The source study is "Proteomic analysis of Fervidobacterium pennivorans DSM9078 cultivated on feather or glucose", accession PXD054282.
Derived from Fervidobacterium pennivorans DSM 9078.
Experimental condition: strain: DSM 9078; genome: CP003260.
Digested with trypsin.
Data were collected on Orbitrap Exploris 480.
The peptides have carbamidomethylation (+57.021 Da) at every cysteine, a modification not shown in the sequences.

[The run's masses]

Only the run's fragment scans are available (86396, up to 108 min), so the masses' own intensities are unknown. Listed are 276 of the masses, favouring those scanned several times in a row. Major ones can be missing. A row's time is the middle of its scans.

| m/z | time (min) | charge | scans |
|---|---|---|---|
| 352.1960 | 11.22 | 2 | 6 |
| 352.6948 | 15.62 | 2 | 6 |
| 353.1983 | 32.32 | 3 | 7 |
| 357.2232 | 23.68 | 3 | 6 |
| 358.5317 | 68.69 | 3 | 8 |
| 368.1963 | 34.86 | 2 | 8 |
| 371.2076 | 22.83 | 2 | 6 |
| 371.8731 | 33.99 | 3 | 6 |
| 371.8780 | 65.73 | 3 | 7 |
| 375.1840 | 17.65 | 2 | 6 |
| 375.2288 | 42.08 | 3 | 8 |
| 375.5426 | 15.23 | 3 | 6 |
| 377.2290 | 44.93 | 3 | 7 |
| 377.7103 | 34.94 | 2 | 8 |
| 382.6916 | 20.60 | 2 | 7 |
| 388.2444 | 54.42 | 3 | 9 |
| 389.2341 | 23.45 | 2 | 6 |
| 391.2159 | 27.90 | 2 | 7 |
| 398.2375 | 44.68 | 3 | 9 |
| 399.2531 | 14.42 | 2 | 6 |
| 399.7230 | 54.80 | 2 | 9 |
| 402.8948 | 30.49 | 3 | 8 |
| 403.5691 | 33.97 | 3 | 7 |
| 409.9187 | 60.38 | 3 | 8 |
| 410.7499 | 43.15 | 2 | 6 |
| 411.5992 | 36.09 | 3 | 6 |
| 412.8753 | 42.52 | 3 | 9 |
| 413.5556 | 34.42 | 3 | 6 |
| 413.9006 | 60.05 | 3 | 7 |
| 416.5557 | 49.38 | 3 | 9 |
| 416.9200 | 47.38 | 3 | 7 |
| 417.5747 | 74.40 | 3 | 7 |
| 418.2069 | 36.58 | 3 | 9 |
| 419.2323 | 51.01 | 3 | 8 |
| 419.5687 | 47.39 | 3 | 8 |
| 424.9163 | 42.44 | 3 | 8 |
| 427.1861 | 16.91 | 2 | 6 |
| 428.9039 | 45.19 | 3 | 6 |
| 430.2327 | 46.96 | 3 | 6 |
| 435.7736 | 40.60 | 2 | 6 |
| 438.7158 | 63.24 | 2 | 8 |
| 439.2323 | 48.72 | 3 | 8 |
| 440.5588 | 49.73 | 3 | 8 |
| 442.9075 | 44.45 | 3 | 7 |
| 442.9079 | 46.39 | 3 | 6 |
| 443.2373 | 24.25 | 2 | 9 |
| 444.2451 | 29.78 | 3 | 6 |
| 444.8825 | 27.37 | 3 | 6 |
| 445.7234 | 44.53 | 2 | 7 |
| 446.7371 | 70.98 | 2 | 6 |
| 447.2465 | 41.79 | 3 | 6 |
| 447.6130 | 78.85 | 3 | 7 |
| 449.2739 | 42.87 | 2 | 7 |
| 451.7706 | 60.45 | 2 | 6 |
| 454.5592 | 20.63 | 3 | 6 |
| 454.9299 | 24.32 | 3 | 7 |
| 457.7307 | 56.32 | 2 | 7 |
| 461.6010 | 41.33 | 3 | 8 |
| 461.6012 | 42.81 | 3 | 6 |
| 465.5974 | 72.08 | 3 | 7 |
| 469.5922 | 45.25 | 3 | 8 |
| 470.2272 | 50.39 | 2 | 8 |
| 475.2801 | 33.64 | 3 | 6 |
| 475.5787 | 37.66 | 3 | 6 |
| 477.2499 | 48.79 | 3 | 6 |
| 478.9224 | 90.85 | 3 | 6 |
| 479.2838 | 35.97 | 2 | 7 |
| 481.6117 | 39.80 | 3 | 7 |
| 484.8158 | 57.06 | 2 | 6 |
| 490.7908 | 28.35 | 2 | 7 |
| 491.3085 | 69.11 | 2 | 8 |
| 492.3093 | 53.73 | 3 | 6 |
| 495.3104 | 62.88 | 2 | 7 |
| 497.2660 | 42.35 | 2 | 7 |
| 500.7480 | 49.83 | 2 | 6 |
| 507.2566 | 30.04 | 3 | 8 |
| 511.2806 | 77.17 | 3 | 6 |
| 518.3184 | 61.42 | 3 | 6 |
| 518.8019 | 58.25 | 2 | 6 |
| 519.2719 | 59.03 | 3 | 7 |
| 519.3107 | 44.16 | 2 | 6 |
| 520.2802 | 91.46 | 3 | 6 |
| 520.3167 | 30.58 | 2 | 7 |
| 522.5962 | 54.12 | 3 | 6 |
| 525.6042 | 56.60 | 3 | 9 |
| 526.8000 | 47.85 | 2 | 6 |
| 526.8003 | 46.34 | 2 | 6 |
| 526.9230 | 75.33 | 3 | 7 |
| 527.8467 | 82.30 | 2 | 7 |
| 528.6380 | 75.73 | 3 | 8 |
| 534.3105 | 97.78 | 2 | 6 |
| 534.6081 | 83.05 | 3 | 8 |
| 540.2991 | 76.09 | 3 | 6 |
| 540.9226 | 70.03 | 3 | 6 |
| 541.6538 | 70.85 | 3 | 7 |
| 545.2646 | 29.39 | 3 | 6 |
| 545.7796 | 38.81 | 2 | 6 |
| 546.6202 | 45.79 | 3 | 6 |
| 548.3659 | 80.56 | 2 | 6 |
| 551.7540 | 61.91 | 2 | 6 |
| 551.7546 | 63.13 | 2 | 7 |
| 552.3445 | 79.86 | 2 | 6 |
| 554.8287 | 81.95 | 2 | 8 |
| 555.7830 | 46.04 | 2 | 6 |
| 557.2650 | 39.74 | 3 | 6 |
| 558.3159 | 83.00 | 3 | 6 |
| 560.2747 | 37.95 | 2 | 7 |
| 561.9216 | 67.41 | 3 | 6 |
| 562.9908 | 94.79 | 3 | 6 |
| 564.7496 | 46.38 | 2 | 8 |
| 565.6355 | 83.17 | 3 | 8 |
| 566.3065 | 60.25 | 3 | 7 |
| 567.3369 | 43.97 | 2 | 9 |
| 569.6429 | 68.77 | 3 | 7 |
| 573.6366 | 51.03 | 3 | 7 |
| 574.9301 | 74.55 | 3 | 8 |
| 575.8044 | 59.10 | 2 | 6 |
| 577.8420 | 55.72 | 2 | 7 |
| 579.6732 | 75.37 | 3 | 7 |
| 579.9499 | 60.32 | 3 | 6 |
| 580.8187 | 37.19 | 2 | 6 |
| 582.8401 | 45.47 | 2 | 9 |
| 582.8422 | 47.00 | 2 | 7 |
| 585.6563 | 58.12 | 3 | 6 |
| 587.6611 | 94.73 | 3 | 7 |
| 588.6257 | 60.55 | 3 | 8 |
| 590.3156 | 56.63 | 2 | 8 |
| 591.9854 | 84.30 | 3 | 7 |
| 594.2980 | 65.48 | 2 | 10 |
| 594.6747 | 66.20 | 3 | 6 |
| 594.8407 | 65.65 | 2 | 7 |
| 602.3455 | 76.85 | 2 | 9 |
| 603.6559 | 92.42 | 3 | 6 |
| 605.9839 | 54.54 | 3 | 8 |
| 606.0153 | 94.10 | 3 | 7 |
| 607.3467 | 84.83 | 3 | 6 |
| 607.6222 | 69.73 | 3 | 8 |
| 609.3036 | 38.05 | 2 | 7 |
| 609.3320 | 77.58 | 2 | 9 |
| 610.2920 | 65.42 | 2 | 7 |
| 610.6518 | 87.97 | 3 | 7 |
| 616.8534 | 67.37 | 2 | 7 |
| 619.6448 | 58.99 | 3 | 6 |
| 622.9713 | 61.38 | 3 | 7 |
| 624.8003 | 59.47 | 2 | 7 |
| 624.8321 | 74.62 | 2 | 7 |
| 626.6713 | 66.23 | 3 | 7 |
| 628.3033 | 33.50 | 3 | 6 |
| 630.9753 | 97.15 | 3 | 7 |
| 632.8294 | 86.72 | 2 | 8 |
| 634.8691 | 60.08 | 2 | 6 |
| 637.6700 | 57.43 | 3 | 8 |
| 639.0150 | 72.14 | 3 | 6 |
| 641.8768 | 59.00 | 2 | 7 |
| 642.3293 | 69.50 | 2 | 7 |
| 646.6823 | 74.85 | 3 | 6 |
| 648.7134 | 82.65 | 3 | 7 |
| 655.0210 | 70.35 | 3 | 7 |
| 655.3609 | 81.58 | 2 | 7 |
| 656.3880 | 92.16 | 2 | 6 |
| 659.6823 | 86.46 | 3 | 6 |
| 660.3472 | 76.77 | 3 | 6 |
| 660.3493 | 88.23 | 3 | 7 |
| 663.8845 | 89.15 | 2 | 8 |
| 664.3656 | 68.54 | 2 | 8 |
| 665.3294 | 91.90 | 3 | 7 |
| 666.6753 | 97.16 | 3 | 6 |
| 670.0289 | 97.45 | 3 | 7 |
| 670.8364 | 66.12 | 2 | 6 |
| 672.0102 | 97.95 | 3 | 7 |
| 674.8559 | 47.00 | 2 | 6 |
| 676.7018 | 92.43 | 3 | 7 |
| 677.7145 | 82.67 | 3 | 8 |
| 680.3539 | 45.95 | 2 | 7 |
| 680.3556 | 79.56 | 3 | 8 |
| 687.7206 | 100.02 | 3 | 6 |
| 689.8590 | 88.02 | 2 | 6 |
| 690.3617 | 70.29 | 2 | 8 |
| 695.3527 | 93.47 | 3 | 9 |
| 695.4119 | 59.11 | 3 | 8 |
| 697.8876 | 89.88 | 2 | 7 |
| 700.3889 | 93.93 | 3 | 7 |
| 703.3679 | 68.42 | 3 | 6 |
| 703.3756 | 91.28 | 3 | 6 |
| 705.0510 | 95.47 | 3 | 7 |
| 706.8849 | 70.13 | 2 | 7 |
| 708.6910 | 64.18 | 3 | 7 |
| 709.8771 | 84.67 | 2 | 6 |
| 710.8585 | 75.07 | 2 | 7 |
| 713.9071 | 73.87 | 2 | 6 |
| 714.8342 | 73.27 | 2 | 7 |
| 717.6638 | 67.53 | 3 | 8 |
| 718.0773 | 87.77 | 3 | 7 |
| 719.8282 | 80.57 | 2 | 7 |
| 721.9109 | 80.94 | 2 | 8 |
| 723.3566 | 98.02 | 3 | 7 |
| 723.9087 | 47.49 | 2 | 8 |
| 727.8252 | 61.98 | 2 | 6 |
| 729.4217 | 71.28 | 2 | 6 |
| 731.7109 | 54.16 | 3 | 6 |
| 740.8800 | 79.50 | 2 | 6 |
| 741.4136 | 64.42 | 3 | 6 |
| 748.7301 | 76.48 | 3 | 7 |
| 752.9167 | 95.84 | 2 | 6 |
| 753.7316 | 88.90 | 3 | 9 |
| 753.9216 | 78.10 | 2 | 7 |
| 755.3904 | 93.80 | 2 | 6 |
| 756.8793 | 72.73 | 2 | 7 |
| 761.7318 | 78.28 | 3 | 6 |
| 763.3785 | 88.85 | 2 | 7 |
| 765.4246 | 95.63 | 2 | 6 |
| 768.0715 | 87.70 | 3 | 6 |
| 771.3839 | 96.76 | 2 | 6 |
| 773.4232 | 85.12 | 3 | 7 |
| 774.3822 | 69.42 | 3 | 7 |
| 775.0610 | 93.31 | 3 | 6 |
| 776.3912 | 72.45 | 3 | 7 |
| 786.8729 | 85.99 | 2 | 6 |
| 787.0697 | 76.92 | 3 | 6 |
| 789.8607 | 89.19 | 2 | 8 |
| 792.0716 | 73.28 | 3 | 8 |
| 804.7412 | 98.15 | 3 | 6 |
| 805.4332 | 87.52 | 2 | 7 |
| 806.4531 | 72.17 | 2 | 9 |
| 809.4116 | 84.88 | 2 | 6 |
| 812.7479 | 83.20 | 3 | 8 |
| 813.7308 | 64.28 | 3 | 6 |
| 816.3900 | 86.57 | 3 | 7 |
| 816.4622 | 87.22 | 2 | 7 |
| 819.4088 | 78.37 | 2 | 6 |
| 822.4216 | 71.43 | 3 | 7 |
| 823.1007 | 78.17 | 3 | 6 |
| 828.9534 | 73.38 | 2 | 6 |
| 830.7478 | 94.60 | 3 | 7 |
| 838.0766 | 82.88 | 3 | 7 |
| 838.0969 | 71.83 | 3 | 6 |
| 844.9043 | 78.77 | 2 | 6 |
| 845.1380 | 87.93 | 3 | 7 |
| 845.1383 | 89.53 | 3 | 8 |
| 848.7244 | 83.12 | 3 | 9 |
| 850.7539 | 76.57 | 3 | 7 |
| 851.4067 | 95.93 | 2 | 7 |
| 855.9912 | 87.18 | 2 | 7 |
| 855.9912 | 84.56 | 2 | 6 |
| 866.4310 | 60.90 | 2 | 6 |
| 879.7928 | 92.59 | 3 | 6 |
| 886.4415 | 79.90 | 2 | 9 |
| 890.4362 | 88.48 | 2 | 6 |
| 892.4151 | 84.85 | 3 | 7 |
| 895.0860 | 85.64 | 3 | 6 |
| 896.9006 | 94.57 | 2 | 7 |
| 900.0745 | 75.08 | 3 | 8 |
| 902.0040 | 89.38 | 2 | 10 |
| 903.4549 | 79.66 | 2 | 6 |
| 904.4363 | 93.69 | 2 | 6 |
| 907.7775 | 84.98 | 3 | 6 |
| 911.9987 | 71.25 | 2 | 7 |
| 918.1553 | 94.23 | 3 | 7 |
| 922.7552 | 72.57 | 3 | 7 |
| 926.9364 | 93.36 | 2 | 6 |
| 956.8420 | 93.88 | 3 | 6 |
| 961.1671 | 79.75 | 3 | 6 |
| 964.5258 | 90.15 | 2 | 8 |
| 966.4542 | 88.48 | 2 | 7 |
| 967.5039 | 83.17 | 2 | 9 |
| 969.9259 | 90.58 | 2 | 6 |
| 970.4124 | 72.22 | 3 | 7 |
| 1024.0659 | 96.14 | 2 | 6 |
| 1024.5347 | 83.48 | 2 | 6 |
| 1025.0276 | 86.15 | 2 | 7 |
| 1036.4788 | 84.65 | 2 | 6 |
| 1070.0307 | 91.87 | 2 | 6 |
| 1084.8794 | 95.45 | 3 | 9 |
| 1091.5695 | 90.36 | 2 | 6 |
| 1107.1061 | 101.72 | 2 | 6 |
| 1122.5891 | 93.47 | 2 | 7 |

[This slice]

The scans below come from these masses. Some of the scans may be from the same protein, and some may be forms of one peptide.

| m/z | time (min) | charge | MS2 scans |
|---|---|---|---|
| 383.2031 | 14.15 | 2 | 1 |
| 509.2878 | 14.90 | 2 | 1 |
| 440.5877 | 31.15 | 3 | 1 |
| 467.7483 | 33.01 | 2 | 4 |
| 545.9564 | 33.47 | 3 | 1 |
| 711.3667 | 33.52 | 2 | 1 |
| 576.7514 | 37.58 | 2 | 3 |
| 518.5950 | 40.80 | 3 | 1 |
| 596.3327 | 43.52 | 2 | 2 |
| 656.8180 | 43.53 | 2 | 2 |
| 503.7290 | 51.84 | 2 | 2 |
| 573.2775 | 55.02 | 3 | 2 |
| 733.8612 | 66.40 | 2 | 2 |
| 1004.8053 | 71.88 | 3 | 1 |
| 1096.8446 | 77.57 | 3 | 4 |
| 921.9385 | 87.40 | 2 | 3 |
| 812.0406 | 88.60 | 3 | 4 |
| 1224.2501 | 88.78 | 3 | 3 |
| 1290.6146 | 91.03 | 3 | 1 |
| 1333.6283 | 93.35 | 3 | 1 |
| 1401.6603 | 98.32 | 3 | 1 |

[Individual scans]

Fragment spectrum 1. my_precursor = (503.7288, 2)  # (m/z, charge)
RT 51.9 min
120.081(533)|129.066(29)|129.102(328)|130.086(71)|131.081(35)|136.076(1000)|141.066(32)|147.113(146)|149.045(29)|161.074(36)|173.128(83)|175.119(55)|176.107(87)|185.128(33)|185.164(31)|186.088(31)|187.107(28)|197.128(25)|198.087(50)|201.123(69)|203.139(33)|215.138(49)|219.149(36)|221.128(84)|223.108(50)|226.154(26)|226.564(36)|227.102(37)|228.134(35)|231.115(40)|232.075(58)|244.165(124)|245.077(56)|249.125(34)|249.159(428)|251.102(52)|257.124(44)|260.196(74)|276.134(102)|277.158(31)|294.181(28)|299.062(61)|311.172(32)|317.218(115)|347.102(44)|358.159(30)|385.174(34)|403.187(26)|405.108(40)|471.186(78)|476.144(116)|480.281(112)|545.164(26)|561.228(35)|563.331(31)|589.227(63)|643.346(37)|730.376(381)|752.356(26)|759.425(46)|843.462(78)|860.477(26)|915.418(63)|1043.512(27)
Fragment ions:
y2-H2O	185.128
y2	203.139
b2	232.075
b3	347.102
b4	476.144
b5	589.227
Possible peptides:
1) ACDEIQSIA (confidence 65%)
From: Hydrogenase, Fe-only (Ferpe_0862, H9UBT3), if the peptide is right

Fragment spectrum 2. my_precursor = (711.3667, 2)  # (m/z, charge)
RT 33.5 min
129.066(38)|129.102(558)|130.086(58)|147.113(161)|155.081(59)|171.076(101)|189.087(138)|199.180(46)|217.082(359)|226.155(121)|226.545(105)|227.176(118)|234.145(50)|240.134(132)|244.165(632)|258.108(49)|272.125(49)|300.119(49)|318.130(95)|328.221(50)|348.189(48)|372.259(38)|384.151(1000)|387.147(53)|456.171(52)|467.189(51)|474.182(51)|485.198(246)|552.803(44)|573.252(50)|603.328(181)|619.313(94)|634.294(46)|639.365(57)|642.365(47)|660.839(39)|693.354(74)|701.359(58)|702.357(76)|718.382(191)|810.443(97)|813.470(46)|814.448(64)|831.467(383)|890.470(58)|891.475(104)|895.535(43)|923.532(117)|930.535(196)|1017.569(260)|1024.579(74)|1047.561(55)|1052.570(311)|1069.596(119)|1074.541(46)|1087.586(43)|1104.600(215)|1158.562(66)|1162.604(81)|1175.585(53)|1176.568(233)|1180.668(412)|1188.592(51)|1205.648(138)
Fragment ions:
y1-H2O	129.102
y1-NH3	130.086
y1	147.113
a2	189.087
b2	217.082
y2	234.145
b3-H2O	300.119
b3	318.130
y3	348.189
b4-H2O	387.147
b5-H2O	474.182
y10 2+	552.803
b6-H2O	573.252
y11 2+	603.328
y5	619.313
y12 2+	660.839
y6-NH3	701.359
prec-H2O 2+	702.357
y6	718.382
y7-NH3	814.448
y7	831.467
y8	930.535
y9	1017.569
b10	1074.541
y10	1104.600
b11	1188.592
y11	1205.648
Possible peptides:
1) TDTSSVIVRDNSK (confidence 99%)
From: Hydrogenase, Fe-only (Ferpe_0862, H9UBT3)

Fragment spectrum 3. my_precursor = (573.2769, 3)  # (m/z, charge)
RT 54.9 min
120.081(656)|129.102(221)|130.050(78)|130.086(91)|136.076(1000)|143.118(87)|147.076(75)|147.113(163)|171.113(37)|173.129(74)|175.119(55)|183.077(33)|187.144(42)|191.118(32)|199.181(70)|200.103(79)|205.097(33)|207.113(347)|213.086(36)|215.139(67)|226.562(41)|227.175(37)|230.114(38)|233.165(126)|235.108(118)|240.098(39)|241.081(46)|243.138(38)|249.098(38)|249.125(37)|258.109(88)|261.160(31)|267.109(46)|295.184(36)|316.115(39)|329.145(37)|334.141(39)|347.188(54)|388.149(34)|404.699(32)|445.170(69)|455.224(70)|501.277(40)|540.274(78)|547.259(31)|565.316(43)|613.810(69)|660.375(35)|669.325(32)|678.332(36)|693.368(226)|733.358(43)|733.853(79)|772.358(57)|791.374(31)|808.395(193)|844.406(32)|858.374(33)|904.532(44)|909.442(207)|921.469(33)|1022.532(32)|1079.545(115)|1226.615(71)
Fragment ions:
immonium F	120.081
y1-H2O	129.102
y1-NH3	130.086
immonium Y	136.076
int. GL-CO	143.118
y1	147.113
int. GL	171.113
int. LT-CO	187.144
int. AQ	200.103
int. FG	205.097
a2	207.113
int. LT	215.139
int. QE-CO	230.114
b2	235.108
int. QE-H2O	240.098
int. QE	258.109
int. AQE	329.145
int. EFG	334.141
y5 2+	347.188
y6 2+	404.699
y7 2+	455.224
y9 2+	540.274
int. NRFE	547.259
y10 2+	613.810
y11-H2O 2+	669.325
y11 2+	678.332
y5	693.368
y12-H2O 2+	733.358
y12-NH3 2+	733.853
b7-H2O	791.374
y6	808.395
y7	909.442
y8	1022.532
y9	1079.545
y10	1226.615
Possible peptides:
1) YAQEFGLTN[+0.9840]NRFEK (confidence 99%)
From: Hydrogenase, Fe-only (Ferpe_0862, H9UBT3)

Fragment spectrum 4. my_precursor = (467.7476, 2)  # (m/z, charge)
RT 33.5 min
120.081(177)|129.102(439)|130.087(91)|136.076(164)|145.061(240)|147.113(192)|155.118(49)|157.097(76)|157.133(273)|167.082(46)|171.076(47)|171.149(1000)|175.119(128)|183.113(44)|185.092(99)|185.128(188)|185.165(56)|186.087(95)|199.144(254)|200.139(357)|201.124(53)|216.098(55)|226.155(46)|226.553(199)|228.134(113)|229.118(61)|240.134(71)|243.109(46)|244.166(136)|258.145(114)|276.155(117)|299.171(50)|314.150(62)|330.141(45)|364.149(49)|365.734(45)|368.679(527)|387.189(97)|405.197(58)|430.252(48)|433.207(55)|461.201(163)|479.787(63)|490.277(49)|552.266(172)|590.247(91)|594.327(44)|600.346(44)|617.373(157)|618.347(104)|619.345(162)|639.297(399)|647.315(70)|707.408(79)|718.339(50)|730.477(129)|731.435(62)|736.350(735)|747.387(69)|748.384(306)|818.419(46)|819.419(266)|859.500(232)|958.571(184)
Fragment ions:
immonium F	120.081
y1-H2O	129.102
y1-NH3	130.087
y1	147.113
int. PS-CO	157.097
int. PS-H2O	167.082
a2	171.149
int. PS	185.092
b2	199.144
y2-H2O	258.145
y2	276.155
int. SFE	364.149
y6 2+	368.679
y3-H2O	387.189
y3	405.197
int. PSFE	461.201
y4	552.266
int. PSFEE	590.247
y5	639.297
y6-H2O	718.339
y6	736.350
Possible peptides:
1) VVPSFEEK (confidence 99%)
From: Hydrogenase, Fe-only (Ferpe_0862, H9UBT3)

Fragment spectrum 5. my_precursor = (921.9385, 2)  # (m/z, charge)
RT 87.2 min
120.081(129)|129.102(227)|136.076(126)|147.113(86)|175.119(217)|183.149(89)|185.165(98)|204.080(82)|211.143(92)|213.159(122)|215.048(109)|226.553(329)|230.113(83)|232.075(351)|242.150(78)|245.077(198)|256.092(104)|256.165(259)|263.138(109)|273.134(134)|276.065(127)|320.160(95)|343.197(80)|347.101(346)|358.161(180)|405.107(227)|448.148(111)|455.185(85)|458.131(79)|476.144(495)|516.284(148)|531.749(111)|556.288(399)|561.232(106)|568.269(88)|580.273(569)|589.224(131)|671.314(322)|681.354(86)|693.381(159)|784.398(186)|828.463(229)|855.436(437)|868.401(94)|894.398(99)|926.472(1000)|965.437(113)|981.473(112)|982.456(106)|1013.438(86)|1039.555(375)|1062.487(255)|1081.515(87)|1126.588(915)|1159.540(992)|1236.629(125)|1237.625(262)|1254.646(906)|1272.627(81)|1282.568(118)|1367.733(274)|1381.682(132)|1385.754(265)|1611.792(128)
Fragment ions:
immonium F	120.081
immonium Y	136.076
y1	175.119
a2	204.080
b2	232.075
int. IQ	242.150
int. DE	245.077
int. IAA	256.165
int. CD	276.065
int. SIAA	343.197
b3	347.101
int. DEI	358.161
int. CDE	405.107
a4	448.148
b4-H2O	458.131
b4	476.144
y4	556.288
a5	561.232
b5	589.224
y5	671.314
y6	784.398
y7	855.436
y8	926.472
y9	1039.555
y10	1126.588
y11-H2O	1236.629
y11-NH3	1237.625
y11	1254.646
y12	1367.733
y14	1611.792
Possible peptides:
1) ACDEIQSIAAIDFAYR (confidence 99%)
From: Hydrogenase, Fe-only (Ferpe_0862, H9UBT3)

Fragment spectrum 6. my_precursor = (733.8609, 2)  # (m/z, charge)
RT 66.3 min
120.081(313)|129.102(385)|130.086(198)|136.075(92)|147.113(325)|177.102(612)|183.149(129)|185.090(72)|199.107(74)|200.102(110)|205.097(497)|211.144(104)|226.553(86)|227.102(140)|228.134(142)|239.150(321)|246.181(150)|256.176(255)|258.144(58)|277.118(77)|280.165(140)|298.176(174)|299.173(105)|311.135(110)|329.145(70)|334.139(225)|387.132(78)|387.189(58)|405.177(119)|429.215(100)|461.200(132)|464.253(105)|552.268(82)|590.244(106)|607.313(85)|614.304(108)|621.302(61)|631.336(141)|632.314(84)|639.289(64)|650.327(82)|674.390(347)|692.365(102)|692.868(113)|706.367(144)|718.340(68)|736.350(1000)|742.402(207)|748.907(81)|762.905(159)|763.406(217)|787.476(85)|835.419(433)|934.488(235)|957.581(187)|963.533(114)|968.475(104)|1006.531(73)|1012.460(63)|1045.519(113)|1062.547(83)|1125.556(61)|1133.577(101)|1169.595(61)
Against scan 4, this peptide measures about 532.23 Da heavier. Recurring here: scan 4's y1, y4 and y6.
Fragment ions:
immonium F	120.081
y1-H2O	129.102
y1-NH3	130.086
y1	147.113
a2	177.102
int. PS	185.090
int. AQ	200.102
b2	205.097
int. QV	228.134
y2-H2O	258.144
int. FE	277.118
int. AQV	299.173
int. EAQ-H2O	311.135
int. EAQ	329.145
b3	334.139
y3-H2O	387.189
b4	405.177
int. PSFE	461.200
y4	552.268
int. PSFEE	590.244
y6-H2O	718.340
y6	736.350
y7	835.419
y8	934.488
y9	1062.547
y10	1133.577
Possible peptides:
1) GFEAQVVPSFEEK (confidence 99%)
From: Hydrogenase, Fe-only (Ferpe_0862, H9UBT3)

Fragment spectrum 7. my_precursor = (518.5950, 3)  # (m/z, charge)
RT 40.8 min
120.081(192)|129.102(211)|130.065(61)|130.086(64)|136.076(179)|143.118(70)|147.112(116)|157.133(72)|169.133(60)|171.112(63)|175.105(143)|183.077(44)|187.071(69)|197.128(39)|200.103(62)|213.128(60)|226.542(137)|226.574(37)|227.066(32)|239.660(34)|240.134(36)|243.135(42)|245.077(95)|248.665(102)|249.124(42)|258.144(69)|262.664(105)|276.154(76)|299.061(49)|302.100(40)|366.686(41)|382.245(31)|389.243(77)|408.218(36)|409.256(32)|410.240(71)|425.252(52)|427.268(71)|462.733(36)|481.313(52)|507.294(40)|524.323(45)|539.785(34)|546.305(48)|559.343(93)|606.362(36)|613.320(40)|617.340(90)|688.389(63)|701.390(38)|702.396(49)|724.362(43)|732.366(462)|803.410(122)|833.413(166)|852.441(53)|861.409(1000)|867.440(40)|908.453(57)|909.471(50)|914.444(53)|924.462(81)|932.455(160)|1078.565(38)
Fragment ions:
immonium F	120.081
y1-H2O	129.102
y1-NH3	130.086
y1	147.112
b2-NH3	183.077
b2	200.103
y2-H2O	258.144
y2	276.154
y9 2+	539.785
y10 2+	613.320
a8	833.413
b8	861.409
y7	908.453
y9	1078.565
Possible peptides:
1) AQEFGLTNNRFEK (confidence 99%)
From: Hydrogenase, Fe-only (Ferpe_0862, H9UBT3)

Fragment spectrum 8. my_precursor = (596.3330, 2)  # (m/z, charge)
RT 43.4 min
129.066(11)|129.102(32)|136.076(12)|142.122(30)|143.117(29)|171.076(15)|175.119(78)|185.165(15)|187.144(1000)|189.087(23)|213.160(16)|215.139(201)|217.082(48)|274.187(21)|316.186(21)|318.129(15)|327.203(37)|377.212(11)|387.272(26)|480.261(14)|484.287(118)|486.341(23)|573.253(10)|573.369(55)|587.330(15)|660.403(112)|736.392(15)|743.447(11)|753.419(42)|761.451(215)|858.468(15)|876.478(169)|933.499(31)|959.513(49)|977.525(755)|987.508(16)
Fragment ions:
int. TS-H2O	171.076
y1	175.119
int. VI-CO	185.165
a2	187.144
int. TS	189.087
int. VI	213.160
b2	215.139
int. TD	217.082
y2	274.187
b3	316.186
int. TDT	318.129
y3	387.272
y9-H2O 2+	480.261
y4	486.341
y5	573.369
prec-H2O 2+	587.330
y6	660.403
y7-H2O	743.447
y7	761.451
y8-H2O	858.468
y8	876.478
y9-H2O	959.513
y9	977.525
Possible peptides:
1) TITDTSSVIVR (confidence 99%)
From: Hydrogenase, Fe-only (Ferpe_0862, H9UBT3)

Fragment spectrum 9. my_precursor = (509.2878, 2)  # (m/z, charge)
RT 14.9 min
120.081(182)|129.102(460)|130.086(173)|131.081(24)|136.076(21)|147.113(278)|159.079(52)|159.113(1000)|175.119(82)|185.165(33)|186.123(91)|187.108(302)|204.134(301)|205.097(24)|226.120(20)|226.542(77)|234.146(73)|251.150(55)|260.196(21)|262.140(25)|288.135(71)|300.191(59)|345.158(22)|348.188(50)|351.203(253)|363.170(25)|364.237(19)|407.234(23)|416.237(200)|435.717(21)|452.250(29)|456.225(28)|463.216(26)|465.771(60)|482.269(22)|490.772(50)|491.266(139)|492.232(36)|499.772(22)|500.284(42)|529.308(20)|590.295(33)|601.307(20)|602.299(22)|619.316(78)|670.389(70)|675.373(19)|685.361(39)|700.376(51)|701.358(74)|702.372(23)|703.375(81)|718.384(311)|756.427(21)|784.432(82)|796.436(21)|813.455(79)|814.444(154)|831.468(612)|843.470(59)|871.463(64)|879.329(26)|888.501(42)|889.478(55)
Against scan 2, the neutral mass is about 404.16 Da lighter. Shared peaks include that scan's y1, y2, y3, y5, y6 and y7. Moved by the same mass: that scan's b10 to 670.389 (b6 here), b11 to 784.432 (b7 here).
Fragment ions:
y1-H2O	129.102
y1-NH3	130.086
y1	147.113
a2	159.113
b2	187.108
y2	234.146
b3	300.191
y3	348.188
y7-H2O 2+	407.234
y7 2+	416.237
y4	463.216
y8 2+	465.771
prec-H2O 2+	500.284
y5-H2O	601.307
y5	619.316
b6	670.389
y6-H2O	700.376
y6-NH3	701.358
y6	718.384
b7	784.432
y7-H2O	813.455
y7-NH3	814.444
y7	831.468
a8	843.470
b8	871.463
Possible peptides:
1) SVIVRDNSK (confidence 99%)
From: Hydrogenase, Fe-only (Ferpe_0862, H9UBT3)

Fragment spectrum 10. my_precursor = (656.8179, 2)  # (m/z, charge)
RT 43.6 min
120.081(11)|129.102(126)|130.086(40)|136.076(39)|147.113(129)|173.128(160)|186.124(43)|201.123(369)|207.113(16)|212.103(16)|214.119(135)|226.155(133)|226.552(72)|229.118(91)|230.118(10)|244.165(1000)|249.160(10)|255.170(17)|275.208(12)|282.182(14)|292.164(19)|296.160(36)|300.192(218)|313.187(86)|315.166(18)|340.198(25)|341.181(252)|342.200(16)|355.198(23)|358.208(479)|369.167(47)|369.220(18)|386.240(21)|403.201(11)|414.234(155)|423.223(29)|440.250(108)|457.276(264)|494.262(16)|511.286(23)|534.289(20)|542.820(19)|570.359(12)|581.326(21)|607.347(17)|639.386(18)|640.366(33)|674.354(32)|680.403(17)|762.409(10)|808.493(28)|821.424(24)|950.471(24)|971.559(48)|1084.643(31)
Compared with scan 3, this peptide measures about 405.19 Da lighter. Shifted by that mass: that scan's y6 to 403.201 (y3 here), y9 to 674.354 (y6 here), y10 to 821.424 (y7 here).
Fragment ions:
immonium F	120.081
immonium Y	136.076
a2	207.113
y3	403.201
y6	674.354
y7	821.424
y8	950.471
Possible peptides:
1) YAQEFGLTNNR (confidence 90%)
From: Hydrogenase, Fe-only (Ferpe_0862, H9UBT3)

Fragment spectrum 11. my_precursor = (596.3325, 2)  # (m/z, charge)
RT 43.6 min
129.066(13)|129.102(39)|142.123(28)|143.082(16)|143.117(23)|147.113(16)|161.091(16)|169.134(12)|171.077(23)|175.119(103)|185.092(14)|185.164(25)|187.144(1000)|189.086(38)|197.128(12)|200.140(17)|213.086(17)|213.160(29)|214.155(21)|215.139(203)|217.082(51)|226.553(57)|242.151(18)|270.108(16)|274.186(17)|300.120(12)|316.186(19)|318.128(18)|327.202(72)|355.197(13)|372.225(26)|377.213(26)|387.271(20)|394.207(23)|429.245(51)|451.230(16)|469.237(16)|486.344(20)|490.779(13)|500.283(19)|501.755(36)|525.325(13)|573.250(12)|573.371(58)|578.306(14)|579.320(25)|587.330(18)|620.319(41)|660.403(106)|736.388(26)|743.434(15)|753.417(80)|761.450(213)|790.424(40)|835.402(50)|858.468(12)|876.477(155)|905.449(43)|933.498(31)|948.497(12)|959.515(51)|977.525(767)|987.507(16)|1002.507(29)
The same precursor as scan 8 and at about the same time. Shared peaks include that scan's y2, y3, y4, y5, y6, y7, y8 and y9.
Fragment ions:
int. TS-CO	161.091
int. TS-H2O	171.077
y1	175.119
int. VI-CO	185.164
a2	187.144
int. TS	189.086
b2-H2O	197.128
int. VI	213.160
b2	215.139
int. TD	217.082
y2	274.186
int. TDT-H2O	300.120
b3	316.186
int. TDT	318.128
y7-H2O 2+	372.225
y3	387.271
y4	486.344
y5	573.371
prec-H2O 2+	587.330
y6	660.403
y7-H2O	743.434
y7	761.450
y8-H2O	858.468
y8	876.477
y9-H2O	959.515
y9	977.525
Possible peptides:
1) TITDTSSVIVR (confidence 99%)
From: Hydrogenase, Fe-only (Ferpe_0862, H9UBT3)

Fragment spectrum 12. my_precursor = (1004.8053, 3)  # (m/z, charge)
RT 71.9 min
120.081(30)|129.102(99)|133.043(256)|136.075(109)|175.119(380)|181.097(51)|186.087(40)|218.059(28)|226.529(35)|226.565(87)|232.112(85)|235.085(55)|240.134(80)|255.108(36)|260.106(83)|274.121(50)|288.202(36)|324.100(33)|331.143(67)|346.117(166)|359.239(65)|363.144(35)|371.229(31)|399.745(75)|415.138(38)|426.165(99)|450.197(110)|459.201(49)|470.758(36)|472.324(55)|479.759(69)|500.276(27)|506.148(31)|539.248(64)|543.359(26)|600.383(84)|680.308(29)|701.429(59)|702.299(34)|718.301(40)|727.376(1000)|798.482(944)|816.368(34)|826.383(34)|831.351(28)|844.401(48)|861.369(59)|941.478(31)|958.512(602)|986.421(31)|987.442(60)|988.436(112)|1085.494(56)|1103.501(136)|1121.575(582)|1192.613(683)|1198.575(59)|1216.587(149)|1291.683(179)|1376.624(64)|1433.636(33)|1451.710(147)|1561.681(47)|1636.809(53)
Fragment ions:
immonium C(cam)	133.043
immonium Y	136.075
y1	175.119
int. GQ	186.087
int. CG	218.059
int. CV-CO	232.112
b2-H2O	240.134
int. CV	260.106
int. LC	274.121
y2	288.202
int. YC	324.100
int. LCG	331.143
int. CGQ	346.117
y3	359.239
b3	371.229
y8 2+	399.745
int. LCGQ	459.201
y9-H2O 2+	470.758
y4	472.324
y9 2+	479.759
b4	500.276
int. CGQC	506.148
y5	543.359
y6	600.383
y7	701.429
y8	798.482
b7	844.401
b14 2+	861.369
y9-NH3	941.478
y9	958.512
b8-H2O	986.421
b9-H2O	1085.494
b9	1103.501
y10	1121.575
y11	1192.613
b10-H2O	1198.575
b10	1216.587
y12	1291.683
b11	1376.624
b12	1433.636
y13	1451.710
Possible peptides:
1) EKLENTECVLCGQCVAYCPTGALAIR (confidence 99%)
From: Hydrogenase, Fe-only (Ferpe_0862, H9UBT3)

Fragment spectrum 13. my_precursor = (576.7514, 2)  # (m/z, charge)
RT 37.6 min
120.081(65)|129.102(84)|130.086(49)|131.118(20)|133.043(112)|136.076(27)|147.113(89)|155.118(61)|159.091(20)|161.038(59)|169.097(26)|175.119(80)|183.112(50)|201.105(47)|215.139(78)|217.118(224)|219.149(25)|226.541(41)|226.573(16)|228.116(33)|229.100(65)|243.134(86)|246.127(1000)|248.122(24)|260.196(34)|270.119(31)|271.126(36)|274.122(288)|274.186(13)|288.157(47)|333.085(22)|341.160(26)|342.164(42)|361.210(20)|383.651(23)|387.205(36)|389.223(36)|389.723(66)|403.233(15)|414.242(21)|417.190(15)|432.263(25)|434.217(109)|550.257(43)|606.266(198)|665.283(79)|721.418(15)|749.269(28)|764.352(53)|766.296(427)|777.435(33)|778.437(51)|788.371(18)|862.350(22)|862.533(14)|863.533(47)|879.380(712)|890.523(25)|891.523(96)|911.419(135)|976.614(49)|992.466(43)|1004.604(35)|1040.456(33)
Fragment ions:
a1	133.043
y1	175.119
a2	246.127
b2	274.122
y2	274.186
int. CGD	333.085
y6 2+	383.651
b3	387.205
y3-NH3	417.190
y3	434.217
y5	606.266
y6-NH3	749.269
y6	766.296
y7-NH3	862.350
y7	879.380
y8	992.466
Possible peptides:
1) CILCGDCVR (confidence 99%)
From: Hydrogenase, Fe-only (Ferpe_0862, H9UBT3)
Likely co-fragmented peptide: IEFVDSNSSR (2+, m/z 577.28): b2 243.134, y5 550.257, y6 665.283, y7 764.352, y8 911.419, y9 1040.456

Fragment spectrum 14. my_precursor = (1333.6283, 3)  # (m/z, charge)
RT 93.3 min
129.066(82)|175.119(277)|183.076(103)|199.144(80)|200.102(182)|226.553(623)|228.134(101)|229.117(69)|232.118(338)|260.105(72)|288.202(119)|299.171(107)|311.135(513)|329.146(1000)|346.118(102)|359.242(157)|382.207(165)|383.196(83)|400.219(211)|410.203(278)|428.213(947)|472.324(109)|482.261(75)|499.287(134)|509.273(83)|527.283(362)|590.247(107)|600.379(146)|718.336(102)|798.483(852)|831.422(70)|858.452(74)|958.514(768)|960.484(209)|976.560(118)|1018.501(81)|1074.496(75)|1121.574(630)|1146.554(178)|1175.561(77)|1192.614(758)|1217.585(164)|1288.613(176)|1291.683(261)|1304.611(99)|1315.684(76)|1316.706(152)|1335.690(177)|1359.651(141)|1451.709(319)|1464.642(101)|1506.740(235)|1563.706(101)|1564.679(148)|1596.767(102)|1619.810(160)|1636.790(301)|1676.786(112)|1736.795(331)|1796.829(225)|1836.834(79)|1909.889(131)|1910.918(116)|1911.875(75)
Against scan 12, this peptide measures about 986.47 Da heavier. The peaks in common include that scan's y4, y6, y8, y9, y10, y11, y12 and y13.
Fragment ions:
int. GA	129.066
y1	175.119
b2-H2O	183.076
int. VV	199.144
int. AQ	200.102
int. QV	228.134
int. CV	260.105
y2	288.202
int. AQV	299.171
b3-H2O	311.135
b3	329.146
int. CGQ	346.118
y3	359.242
a4	400.219
b4-H2O	410.203
b4	428.213
y4	472.324
a5	499.287
b5-H2O	509.273
b5	527.283
int. PSFEE	590.247
y6	600.379
int. PSFEEK	718.336
y8	798.483
y9	958.514
y10	1121.574
y11	1192.614
y12	1291.683
y13	1451.709
y15	1636.790
y30 2+	1736.795
y16	1796.829
y17	1909.889
Possible peptides:
1) EAQVVPSFEEKLENTECVLCGQCVAYCPTGALAIR (confidence 99%)
From: Hydrogenase, Fe-only (Ferpe_0862, H9UBT3)

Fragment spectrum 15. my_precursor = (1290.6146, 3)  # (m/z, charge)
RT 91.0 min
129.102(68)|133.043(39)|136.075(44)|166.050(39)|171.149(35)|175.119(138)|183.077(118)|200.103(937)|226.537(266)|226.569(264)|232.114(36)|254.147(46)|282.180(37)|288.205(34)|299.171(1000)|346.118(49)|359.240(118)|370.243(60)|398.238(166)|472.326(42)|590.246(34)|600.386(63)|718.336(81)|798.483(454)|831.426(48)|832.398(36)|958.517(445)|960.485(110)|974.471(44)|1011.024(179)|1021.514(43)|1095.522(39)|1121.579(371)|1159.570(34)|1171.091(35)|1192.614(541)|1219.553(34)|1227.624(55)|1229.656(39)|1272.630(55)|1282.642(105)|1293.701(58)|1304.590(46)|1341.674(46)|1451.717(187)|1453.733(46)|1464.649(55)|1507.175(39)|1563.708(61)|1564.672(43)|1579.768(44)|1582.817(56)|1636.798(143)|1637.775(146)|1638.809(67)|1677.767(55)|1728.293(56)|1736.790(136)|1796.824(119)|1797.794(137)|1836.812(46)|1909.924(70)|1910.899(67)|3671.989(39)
Against scan 14, this peptide measures about 129.04 Da lighter. Recurring here: scan 14's y9, y10, y11, y13, y15, y16, y17 and y30 2+. Moved by the same mass: scan 14's b3 to 200.103 (b2 here), b4 to 299.171 (b3 here), b5 to 398.238 (b4 here).
Fragment ions:
immonium C(cam)	133.043
immonium Y	136.075
y1	175.119
b2-NH3	183.077
b2	200.103
y2	288.205
b3	299.171
int. CGQ	346.118
y3	359.240
a4	370.243
b4	398.238
y4	472.326
int. PSFEE	590.246
y6	600.386
int. PSFEEK	718.336
y8	798.483
y9	958.517
y10	1121.579
y11	1192.614
y13	1451.717
b13-H2O	1453.733
y14	1579.768
y15	1636.798
y30-NH3 2+	1728.293
y30 2+	1736.790
y16	1796.824
y17	1909.924
Possible peptides:
1) AQVVPSFEEKLENTECVLCGQCVAYCPTGALAIR (confidence 99%)
From: Hydrogenase, Fe-only (Ferpe_0862, H9UBT3)

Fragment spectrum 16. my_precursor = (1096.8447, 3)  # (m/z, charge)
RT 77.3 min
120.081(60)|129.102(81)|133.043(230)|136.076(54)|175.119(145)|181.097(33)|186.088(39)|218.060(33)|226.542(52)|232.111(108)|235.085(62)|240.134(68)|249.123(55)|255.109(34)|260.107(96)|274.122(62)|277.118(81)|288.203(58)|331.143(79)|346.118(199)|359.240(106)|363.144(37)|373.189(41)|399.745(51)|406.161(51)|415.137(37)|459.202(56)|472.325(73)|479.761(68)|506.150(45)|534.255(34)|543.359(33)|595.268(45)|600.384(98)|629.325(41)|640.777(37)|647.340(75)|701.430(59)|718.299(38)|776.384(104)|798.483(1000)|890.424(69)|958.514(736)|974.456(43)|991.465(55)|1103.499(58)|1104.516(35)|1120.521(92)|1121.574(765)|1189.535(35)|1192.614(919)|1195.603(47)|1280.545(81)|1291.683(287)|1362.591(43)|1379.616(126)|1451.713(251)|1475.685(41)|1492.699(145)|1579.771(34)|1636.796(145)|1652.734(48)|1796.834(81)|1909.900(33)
Compared with scan 12, this peptide measures about 276.12 Da heavier. Recurring here: scan 12's y8, y8 2+, y9, y9 2+, y10, y11, y12 and y13. Shifted by that mass: scan 12's b3 to 647.340 (b5 here), b4 to 776.384 (b6 here), b7 to 1120.521 (b9 here), b9 to 1379.616 (b11 here), b10 to 1492.699 (b12 here).
Fragment ions:
immonium F	120.081
immonium C(cam)	133.043
immonium Y	136.076
y1	175.119
int. GQ	186.088
int. CG	218.060
int. CV-CO	232.111
a2	249.123
int. CV	260.107
int. LC	274.122
b2	277.118
y2	288.203
int. LCG	331.143
int. CGQ	346.118
y3	359.240
int. CVL	373.189
y8 2+	399.745
b3	406.161
int. LCGQ	459.202
y4	472.325
y9 2+	479.761
int. CGQC	506.150
b4	534.255
y5	543.359
y6	600.384
b5-H2O	629.325
b10 2+	640.777
b5	647.340
y7	701.430
b6	776.384
y8	798.483
b7	890.424
y9	958.514
b8	991.465
b9-NH3	1103.499
b9	1120.521
y10	1121.574
y11	1192.614
b10	1280.545
y12	1291.683
b11-NH3	1362.591
b11	1379.616
y13	1451.713
b12-NH3	1475.685
b12	1492.699
y14	1579.771
y15	1636.796
b13	1652.734
y16	1796.834
y17	1909.900
Possible peptides:
1) FEEKLENTECVLCGQCVAYCPTGALAIR (confidence 99%)
From: Hydrogenase, Fe-only (Ferpe_0862, H9UBT3)

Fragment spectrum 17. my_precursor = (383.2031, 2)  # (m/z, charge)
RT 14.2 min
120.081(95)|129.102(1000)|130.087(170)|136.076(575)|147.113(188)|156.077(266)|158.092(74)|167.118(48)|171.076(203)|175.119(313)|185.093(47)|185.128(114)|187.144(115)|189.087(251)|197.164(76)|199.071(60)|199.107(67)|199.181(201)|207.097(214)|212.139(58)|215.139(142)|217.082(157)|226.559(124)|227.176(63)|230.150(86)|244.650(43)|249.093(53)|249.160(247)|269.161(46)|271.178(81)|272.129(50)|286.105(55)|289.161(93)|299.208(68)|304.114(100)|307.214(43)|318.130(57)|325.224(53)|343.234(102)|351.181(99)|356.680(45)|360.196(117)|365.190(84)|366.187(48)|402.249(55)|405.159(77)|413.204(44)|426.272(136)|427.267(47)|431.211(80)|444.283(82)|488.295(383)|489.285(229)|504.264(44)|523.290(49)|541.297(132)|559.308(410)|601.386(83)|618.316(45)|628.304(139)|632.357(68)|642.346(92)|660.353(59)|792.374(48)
Fragment ions:
y2-H2O	189.087
y2	207.097
b2-H2O	212.139
b2	230.150
y3-H2O	304.114
int. TDT	318.130
b3-H2O	325.224
b3	343.234
y4-H2O	405.159
b4-H2O	426.272
int. TITD	431.211
b4	444.283
b5-H2O	541.297
b5	559.308
a6	632.357
b6-H2O	642.346
b6	660.353
Possible peptides:
1) KTITDTS (confidence 98%)
From: Hydrogenase, Fe-only (Ferpe_0862, H9UBT3)

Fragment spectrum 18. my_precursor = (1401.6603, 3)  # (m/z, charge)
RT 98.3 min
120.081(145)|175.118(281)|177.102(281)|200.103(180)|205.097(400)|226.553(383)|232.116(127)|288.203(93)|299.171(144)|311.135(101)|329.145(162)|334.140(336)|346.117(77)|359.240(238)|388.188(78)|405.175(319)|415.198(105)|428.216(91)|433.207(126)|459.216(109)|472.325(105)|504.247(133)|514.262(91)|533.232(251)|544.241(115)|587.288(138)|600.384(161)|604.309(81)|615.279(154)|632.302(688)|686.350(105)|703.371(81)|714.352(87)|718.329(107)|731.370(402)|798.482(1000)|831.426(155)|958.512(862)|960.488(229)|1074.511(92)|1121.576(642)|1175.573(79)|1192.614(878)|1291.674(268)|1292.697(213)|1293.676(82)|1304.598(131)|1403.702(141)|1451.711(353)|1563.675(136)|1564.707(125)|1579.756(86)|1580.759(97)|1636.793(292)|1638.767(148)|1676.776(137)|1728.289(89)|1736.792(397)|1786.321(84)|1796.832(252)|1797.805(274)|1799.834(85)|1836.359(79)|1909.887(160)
Compared with scan 14, the neutral mass is about 204.10 Da heavier. Shared peaks include that scan's y10, y11, y12, y13, y15, y16, y17 and y30 2+. Moved by the same mass: scan 14's b3 to 533.232 (b5 here), b4 to 632.302 (b6 here), b5 to 731.370 (b7 here).
Fragment ions:
immonium F	120.081
y1	175.118
a2	177.102
int. AQ	200.103
b2	205.097
y2	288.203
int. AQV	299.171
int. EAQ-H2O	311.135
int. EAQ	329.145
b3	334.140
int. CGQ	346.117
y3	359.240
b4	405.175
int. EAQV	428.216
y4	472.325
b5	533.232
y6	600.384
a6	604.309
b6-NH3	615.279
b6	632.302
a7	703.371
b7-NH3	714.352
b7	731.370
y8	798.482
y9	958.512
y10	1121.576
y11	1192.614
y12	1291.674
y13	1451.711
y14	1579.756
y14 iso1	1580.759
y15	1636.793
y30-NH3 2+	1728.289
y30 2+	1736.792
y31 2+	1786.321
y16	1796.832
y17	1909.887
Possible peptides:
1) GFEAQVVPSFEEKLENTECVLCGQCVAYCPTGALAIR (confidence 99%)
From: Hydrogenase, Fe-only (Ferpe_0862, H9UBT3)

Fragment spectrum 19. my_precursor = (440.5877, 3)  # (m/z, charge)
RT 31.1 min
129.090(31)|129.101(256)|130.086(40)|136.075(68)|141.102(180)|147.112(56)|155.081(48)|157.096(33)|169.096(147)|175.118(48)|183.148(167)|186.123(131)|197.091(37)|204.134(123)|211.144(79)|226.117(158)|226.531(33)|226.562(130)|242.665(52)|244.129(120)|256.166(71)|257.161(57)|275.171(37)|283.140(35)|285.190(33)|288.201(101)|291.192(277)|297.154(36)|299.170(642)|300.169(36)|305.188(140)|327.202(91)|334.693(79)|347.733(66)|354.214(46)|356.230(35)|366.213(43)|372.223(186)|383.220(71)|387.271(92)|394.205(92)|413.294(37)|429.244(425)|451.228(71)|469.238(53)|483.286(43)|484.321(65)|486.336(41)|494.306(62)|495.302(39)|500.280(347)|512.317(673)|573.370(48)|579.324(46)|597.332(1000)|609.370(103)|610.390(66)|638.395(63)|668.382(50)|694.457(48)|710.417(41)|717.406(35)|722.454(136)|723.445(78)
Fragment ions:
y1	175.118
y2-NH3	257.161
y7-H2O 2+	372.223
y3	387.271
y4	486.336
y5	573.370
Possible peptides:
1) KTITDTSSVIVR (confidence 40%)
From: Hydrogenase, Fe-only (Ferpe_0862, H9UBT3), if the peptide is right

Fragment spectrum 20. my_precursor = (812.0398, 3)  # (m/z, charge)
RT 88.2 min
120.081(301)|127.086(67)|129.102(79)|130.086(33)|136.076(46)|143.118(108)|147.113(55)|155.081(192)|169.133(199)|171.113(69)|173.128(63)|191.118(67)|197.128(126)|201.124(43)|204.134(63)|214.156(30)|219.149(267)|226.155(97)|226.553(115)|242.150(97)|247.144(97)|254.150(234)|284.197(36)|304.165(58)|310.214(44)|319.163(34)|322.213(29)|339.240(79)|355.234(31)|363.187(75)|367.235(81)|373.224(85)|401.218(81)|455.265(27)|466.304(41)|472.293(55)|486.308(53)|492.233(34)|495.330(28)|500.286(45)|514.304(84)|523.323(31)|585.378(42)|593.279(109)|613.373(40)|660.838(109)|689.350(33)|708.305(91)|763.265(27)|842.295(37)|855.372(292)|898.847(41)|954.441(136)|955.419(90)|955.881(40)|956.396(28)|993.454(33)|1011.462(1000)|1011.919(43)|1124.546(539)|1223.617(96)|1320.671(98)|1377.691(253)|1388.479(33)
Fragment ions:
y1-H2O	129.102
y1-NH3	130.086
a2	143.118
y1	147.113
b2	171.113
y2	204.134
b3	284.197
y3	319.163
y13 2+	763.265
y15 2+	842.295
y16 2+	898.847
y18 2+	1011.919
y12	1388.479
Possible peptides:
1) GILQLLLASHDGDCTTCEMN[+0.9840]GK (confidence 85%)
From: Hydrogenase, Fe-only (Ferpe_0862, H9UBT3)

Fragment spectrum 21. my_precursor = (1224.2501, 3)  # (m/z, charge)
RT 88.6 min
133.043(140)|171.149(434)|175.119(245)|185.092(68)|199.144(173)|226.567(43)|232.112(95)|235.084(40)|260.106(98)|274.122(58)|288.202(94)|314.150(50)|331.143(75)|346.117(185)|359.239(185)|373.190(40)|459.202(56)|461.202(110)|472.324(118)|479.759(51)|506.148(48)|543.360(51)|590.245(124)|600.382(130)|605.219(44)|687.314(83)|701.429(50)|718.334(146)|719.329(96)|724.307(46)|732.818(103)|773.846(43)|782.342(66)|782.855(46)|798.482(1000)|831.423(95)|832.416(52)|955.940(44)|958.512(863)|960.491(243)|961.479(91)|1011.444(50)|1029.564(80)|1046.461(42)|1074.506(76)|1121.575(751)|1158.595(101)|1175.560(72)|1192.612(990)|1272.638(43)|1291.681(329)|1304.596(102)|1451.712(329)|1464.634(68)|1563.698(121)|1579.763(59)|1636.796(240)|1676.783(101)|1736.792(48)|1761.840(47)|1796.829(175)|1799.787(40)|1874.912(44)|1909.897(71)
Compared with scan 15, the neutral mass is about 199.09 Da lighter. The peaks in common include that scan's y10, y11, y13, y14, y15, y16, y17 and y30 2+. Moved by the same mass: scan 15's b4 to 199.144 (b2 here).
Fragment ions:
immonium C(cam)	133.043
a2	171.149
y1	175.119
int. PS	185.092
b2	199.144
int. CV-CO	232.112
int. CV	260.106
int. LC	274.122
y2	288.202
int. LCG	331.143
int. CGQ	346.117
y3	359.239
int. CVL	373.190
int. LCGQ	459.202
int. PSFE	461.202
y4	472.324
y9 2+	479.759
int. CGQC	506.148
y5	543.360
int. PSFEE	590.245
y6	600.382
y7	701.429
int. PSFEEK	718.334
y8	798.482
y9	958.512
b9	1029.564
y10	1121.575
b10	1158.595
y11	1192.612
b11	1272.638
y12	1291.681
y13	1451.712
y14	1579.763
y15	1636.796
y30 2+	1736.792
b15	1761.840
y16	1796.829
b16	1874.912
y17	1909.897
Possible peptides:
1) VVPSFEEKLENTECVLCGQCVAYCPTGALAIR (confidence 99%)
From: Hydrogenase, Fe-only (Ferpe_0862, H9UBT3)

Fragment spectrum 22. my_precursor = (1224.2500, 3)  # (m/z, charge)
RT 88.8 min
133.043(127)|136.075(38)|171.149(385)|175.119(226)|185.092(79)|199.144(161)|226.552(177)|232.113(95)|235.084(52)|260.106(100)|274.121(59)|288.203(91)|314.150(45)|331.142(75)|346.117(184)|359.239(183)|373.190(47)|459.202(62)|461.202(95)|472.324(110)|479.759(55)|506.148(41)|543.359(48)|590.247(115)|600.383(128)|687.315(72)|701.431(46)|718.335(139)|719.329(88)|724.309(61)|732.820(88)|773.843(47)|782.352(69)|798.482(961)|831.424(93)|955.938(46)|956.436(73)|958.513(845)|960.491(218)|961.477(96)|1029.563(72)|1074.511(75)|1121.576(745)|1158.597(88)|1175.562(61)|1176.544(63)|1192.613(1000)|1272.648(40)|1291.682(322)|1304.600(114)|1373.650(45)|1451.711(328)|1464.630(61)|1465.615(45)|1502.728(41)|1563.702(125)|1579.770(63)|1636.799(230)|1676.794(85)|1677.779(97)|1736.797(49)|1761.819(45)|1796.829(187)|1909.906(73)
The same precursor as scan 21 and at about the same time. Recurring here: that scan's y11, y12, y13, y14, y15, y16, y17 and y30 2+.
Fragment ions:
immonium C(cam)	133.043
immonium Y	136.075
a2	171.149
y1	175.119
int. PS	185.092
b2	199.144
int. CV-CO	232.113
int. CV	260.106
int. LC	274.121
y2	288.203
int. LCG	331.142
int. CGQ	346.117
y3	359.239
int. CVL	373.190
int. LCGQ	459.202
int. PSFE	461.202
y4	472.324
y9 2+	479.759
int. CGQC	506.148
y5	543.359
int. PSFEE	590.247
y6	600.383
y7	701.431
y8	798.482
y9	958.513
b9	1029.563
y10	1121.576
b10	1158.597
y11	1192.613
b11	1272.648
y12	1291.682
y13	1451.711
b13	1502.728
y14	1579.770
y15	1636.799
y30 2+	1736.797
y16	1796.829
y17	1909.906
Possible peptides:
1) VVPSFEEKLENTECVLCGQCVAYCPTGALAIR (confidence 99%)
From: Hydrogenase, Fe-only (Ferpe_0862, H9UBT3)

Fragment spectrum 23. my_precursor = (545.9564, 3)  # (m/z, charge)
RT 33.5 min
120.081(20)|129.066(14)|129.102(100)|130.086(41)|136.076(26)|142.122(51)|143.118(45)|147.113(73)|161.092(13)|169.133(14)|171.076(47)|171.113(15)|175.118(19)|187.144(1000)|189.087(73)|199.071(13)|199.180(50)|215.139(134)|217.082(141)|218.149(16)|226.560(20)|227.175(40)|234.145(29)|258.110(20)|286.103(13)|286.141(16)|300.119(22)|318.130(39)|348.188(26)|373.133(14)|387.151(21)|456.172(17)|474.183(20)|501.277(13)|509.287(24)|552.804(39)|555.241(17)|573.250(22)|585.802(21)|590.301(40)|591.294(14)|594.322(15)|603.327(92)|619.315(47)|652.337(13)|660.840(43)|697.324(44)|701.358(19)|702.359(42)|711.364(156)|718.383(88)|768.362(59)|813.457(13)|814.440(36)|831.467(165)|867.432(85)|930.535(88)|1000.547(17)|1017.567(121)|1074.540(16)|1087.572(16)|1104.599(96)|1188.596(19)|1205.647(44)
Compared with scan 2, this peptide measures about 214.13 Da heavier. Shared peaks include scan 2's y7, y8, y9, y10, y10 2+, y11, y11 2+ and y12 2+.
Fragment ions:
y1-H2O	129.102
y1-NH3	130.086
y1	147.113
int. TS-CO	161.092
int. TS-H2O	171.076
a2	187.144
int. TS	189.087
int. TD-H2O	199.071
b2	215.139
int. TD	217.082
y2	234.145
int. TDT-H2O	300.119
int. TDT	318.130
y3	348.188
y9 2+	509.287
y10 2+	552.804
y11-H2O 2+	594.322
y11 2+	603.327
y5	619.315
y12 2+	660.840
y6-NH3	701.358
y13-H2O 2+	702.359
y13 2+	711.364
y6	718.383
y7-H2O	813.457
y7-NH3	814.440
y7	831.467
y8	930.535
y9-NH3	1000.547
y9	1017.567
y10-NH3	1087.572
y10	1104.599
y11	1205.647
Possible peptides:
1) TITDTSSVIVRDNSK (confidence 99%)
From: Hydrogenase, Fe-only (Ferpe_0862, H9UBT3)

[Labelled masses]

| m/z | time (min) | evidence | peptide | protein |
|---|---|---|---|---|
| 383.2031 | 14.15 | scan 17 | KTITDTS | Hydrogenase, Fe-only (H9UBT3) |
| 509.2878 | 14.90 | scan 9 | SVIVRDNSK | Hydrogenase, Fe-only (H9UBT3) |
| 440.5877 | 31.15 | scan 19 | KTITDTSSVIVR (only a guess) | Hydrogenase, Fe-only (H9UBT3), if the peptide is right |
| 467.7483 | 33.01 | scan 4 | VVPSFEEK | Hydrogenase, Fe-only (H9UBT3) |
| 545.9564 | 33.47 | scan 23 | TITDTSSVIVRDNSK | Hydrogenase, Fe-only (H9UBT3) |
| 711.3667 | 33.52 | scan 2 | TDTSSVIVRDNSK | Hydrogenase, Fe-only (H9UBT3) |
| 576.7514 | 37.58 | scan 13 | CILCGDCVR | Hydrogenase, Fe-only (H9UBT3) |
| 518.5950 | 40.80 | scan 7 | AQEFGLTNNRFEK | Hydrogenase, Fe-only (H9UBT3) |
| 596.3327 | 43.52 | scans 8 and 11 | TITDTSSVIVR | Hydrogenase, Fe-only (H9UBT3) |
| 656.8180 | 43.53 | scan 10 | YAQEFGLTNNR | Hydrogenase, Fe-only (H9UBT3) |
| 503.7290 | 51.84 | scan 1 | ACDEIQSIA (uncertain) | Hydrogenase, Fe-only (H9UBT3), if the peptide is right |
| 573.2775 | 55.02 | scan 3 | YAQEFGLTN[+0.9840]NRFEK | Hydrogenase, Fe-only (H9UBT3) |
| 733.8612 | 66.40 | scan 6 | GFEAQVVPSFEEK | Hydrogenase, Fe-only (H9UBT3) |
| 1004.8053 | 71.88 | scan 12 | EKLENTECVLCGQCVAYCPTGALAIR | Hydrogenase, Fe-only (H9UBT3) |
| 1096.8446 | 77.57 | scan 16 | FEEKLENTECVLCGQCVAYCPTGALAIR | Hydrogenase, Fe-only (H9UBT3) |
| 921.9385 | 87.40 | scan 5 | ACDEIQSIAAIDFAYR | Hydrogenase, Fe-only (H9UBT3) |
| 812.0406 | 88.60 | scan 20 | GILQLLLASHDGDCTTCEMN[+0.9840]GK | Hydrogenase, Fe-only (H9UBT3) |
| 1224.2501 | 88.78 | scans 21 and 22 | VVPSFEEKLENTECVLCGQCVAYCPTGALAIR | Hydrogenase, Fe-only (H9UBT3) |
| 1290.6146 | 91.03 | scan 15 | AQVVPSFEEKLENTECVLCGQCVAYCPTGALAIR | Hydrogenase, Fe-only (H9UBT3) |
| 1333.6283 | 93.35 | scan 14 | EAQVVPSFEEKLENTECVLCGQCVAYCPTGALAIR | Hydrogenase, Fe-only (H9UBT3) |
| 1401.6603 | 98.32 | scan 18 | GFEAQVVPSFEEKLENTECVLCGQCVAYCPTGALAIR | Hydrogenase, Fe-only (H9UBT3) |

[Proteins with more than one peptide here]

- Scans 2, 3, 4, 5, 6, 7, 8, 9, 10, 11, 12, 13, 14, 15, 16, 17, 18, 20, 21, 22 and 23: 19 peptides of Hydrogenase, Fe-only (Ferpe_0862, H9UBT3). These scans cover residues 84-105, 111-124 and 128-205 of its 668 residues. Scans 1 and 19 may belong here too.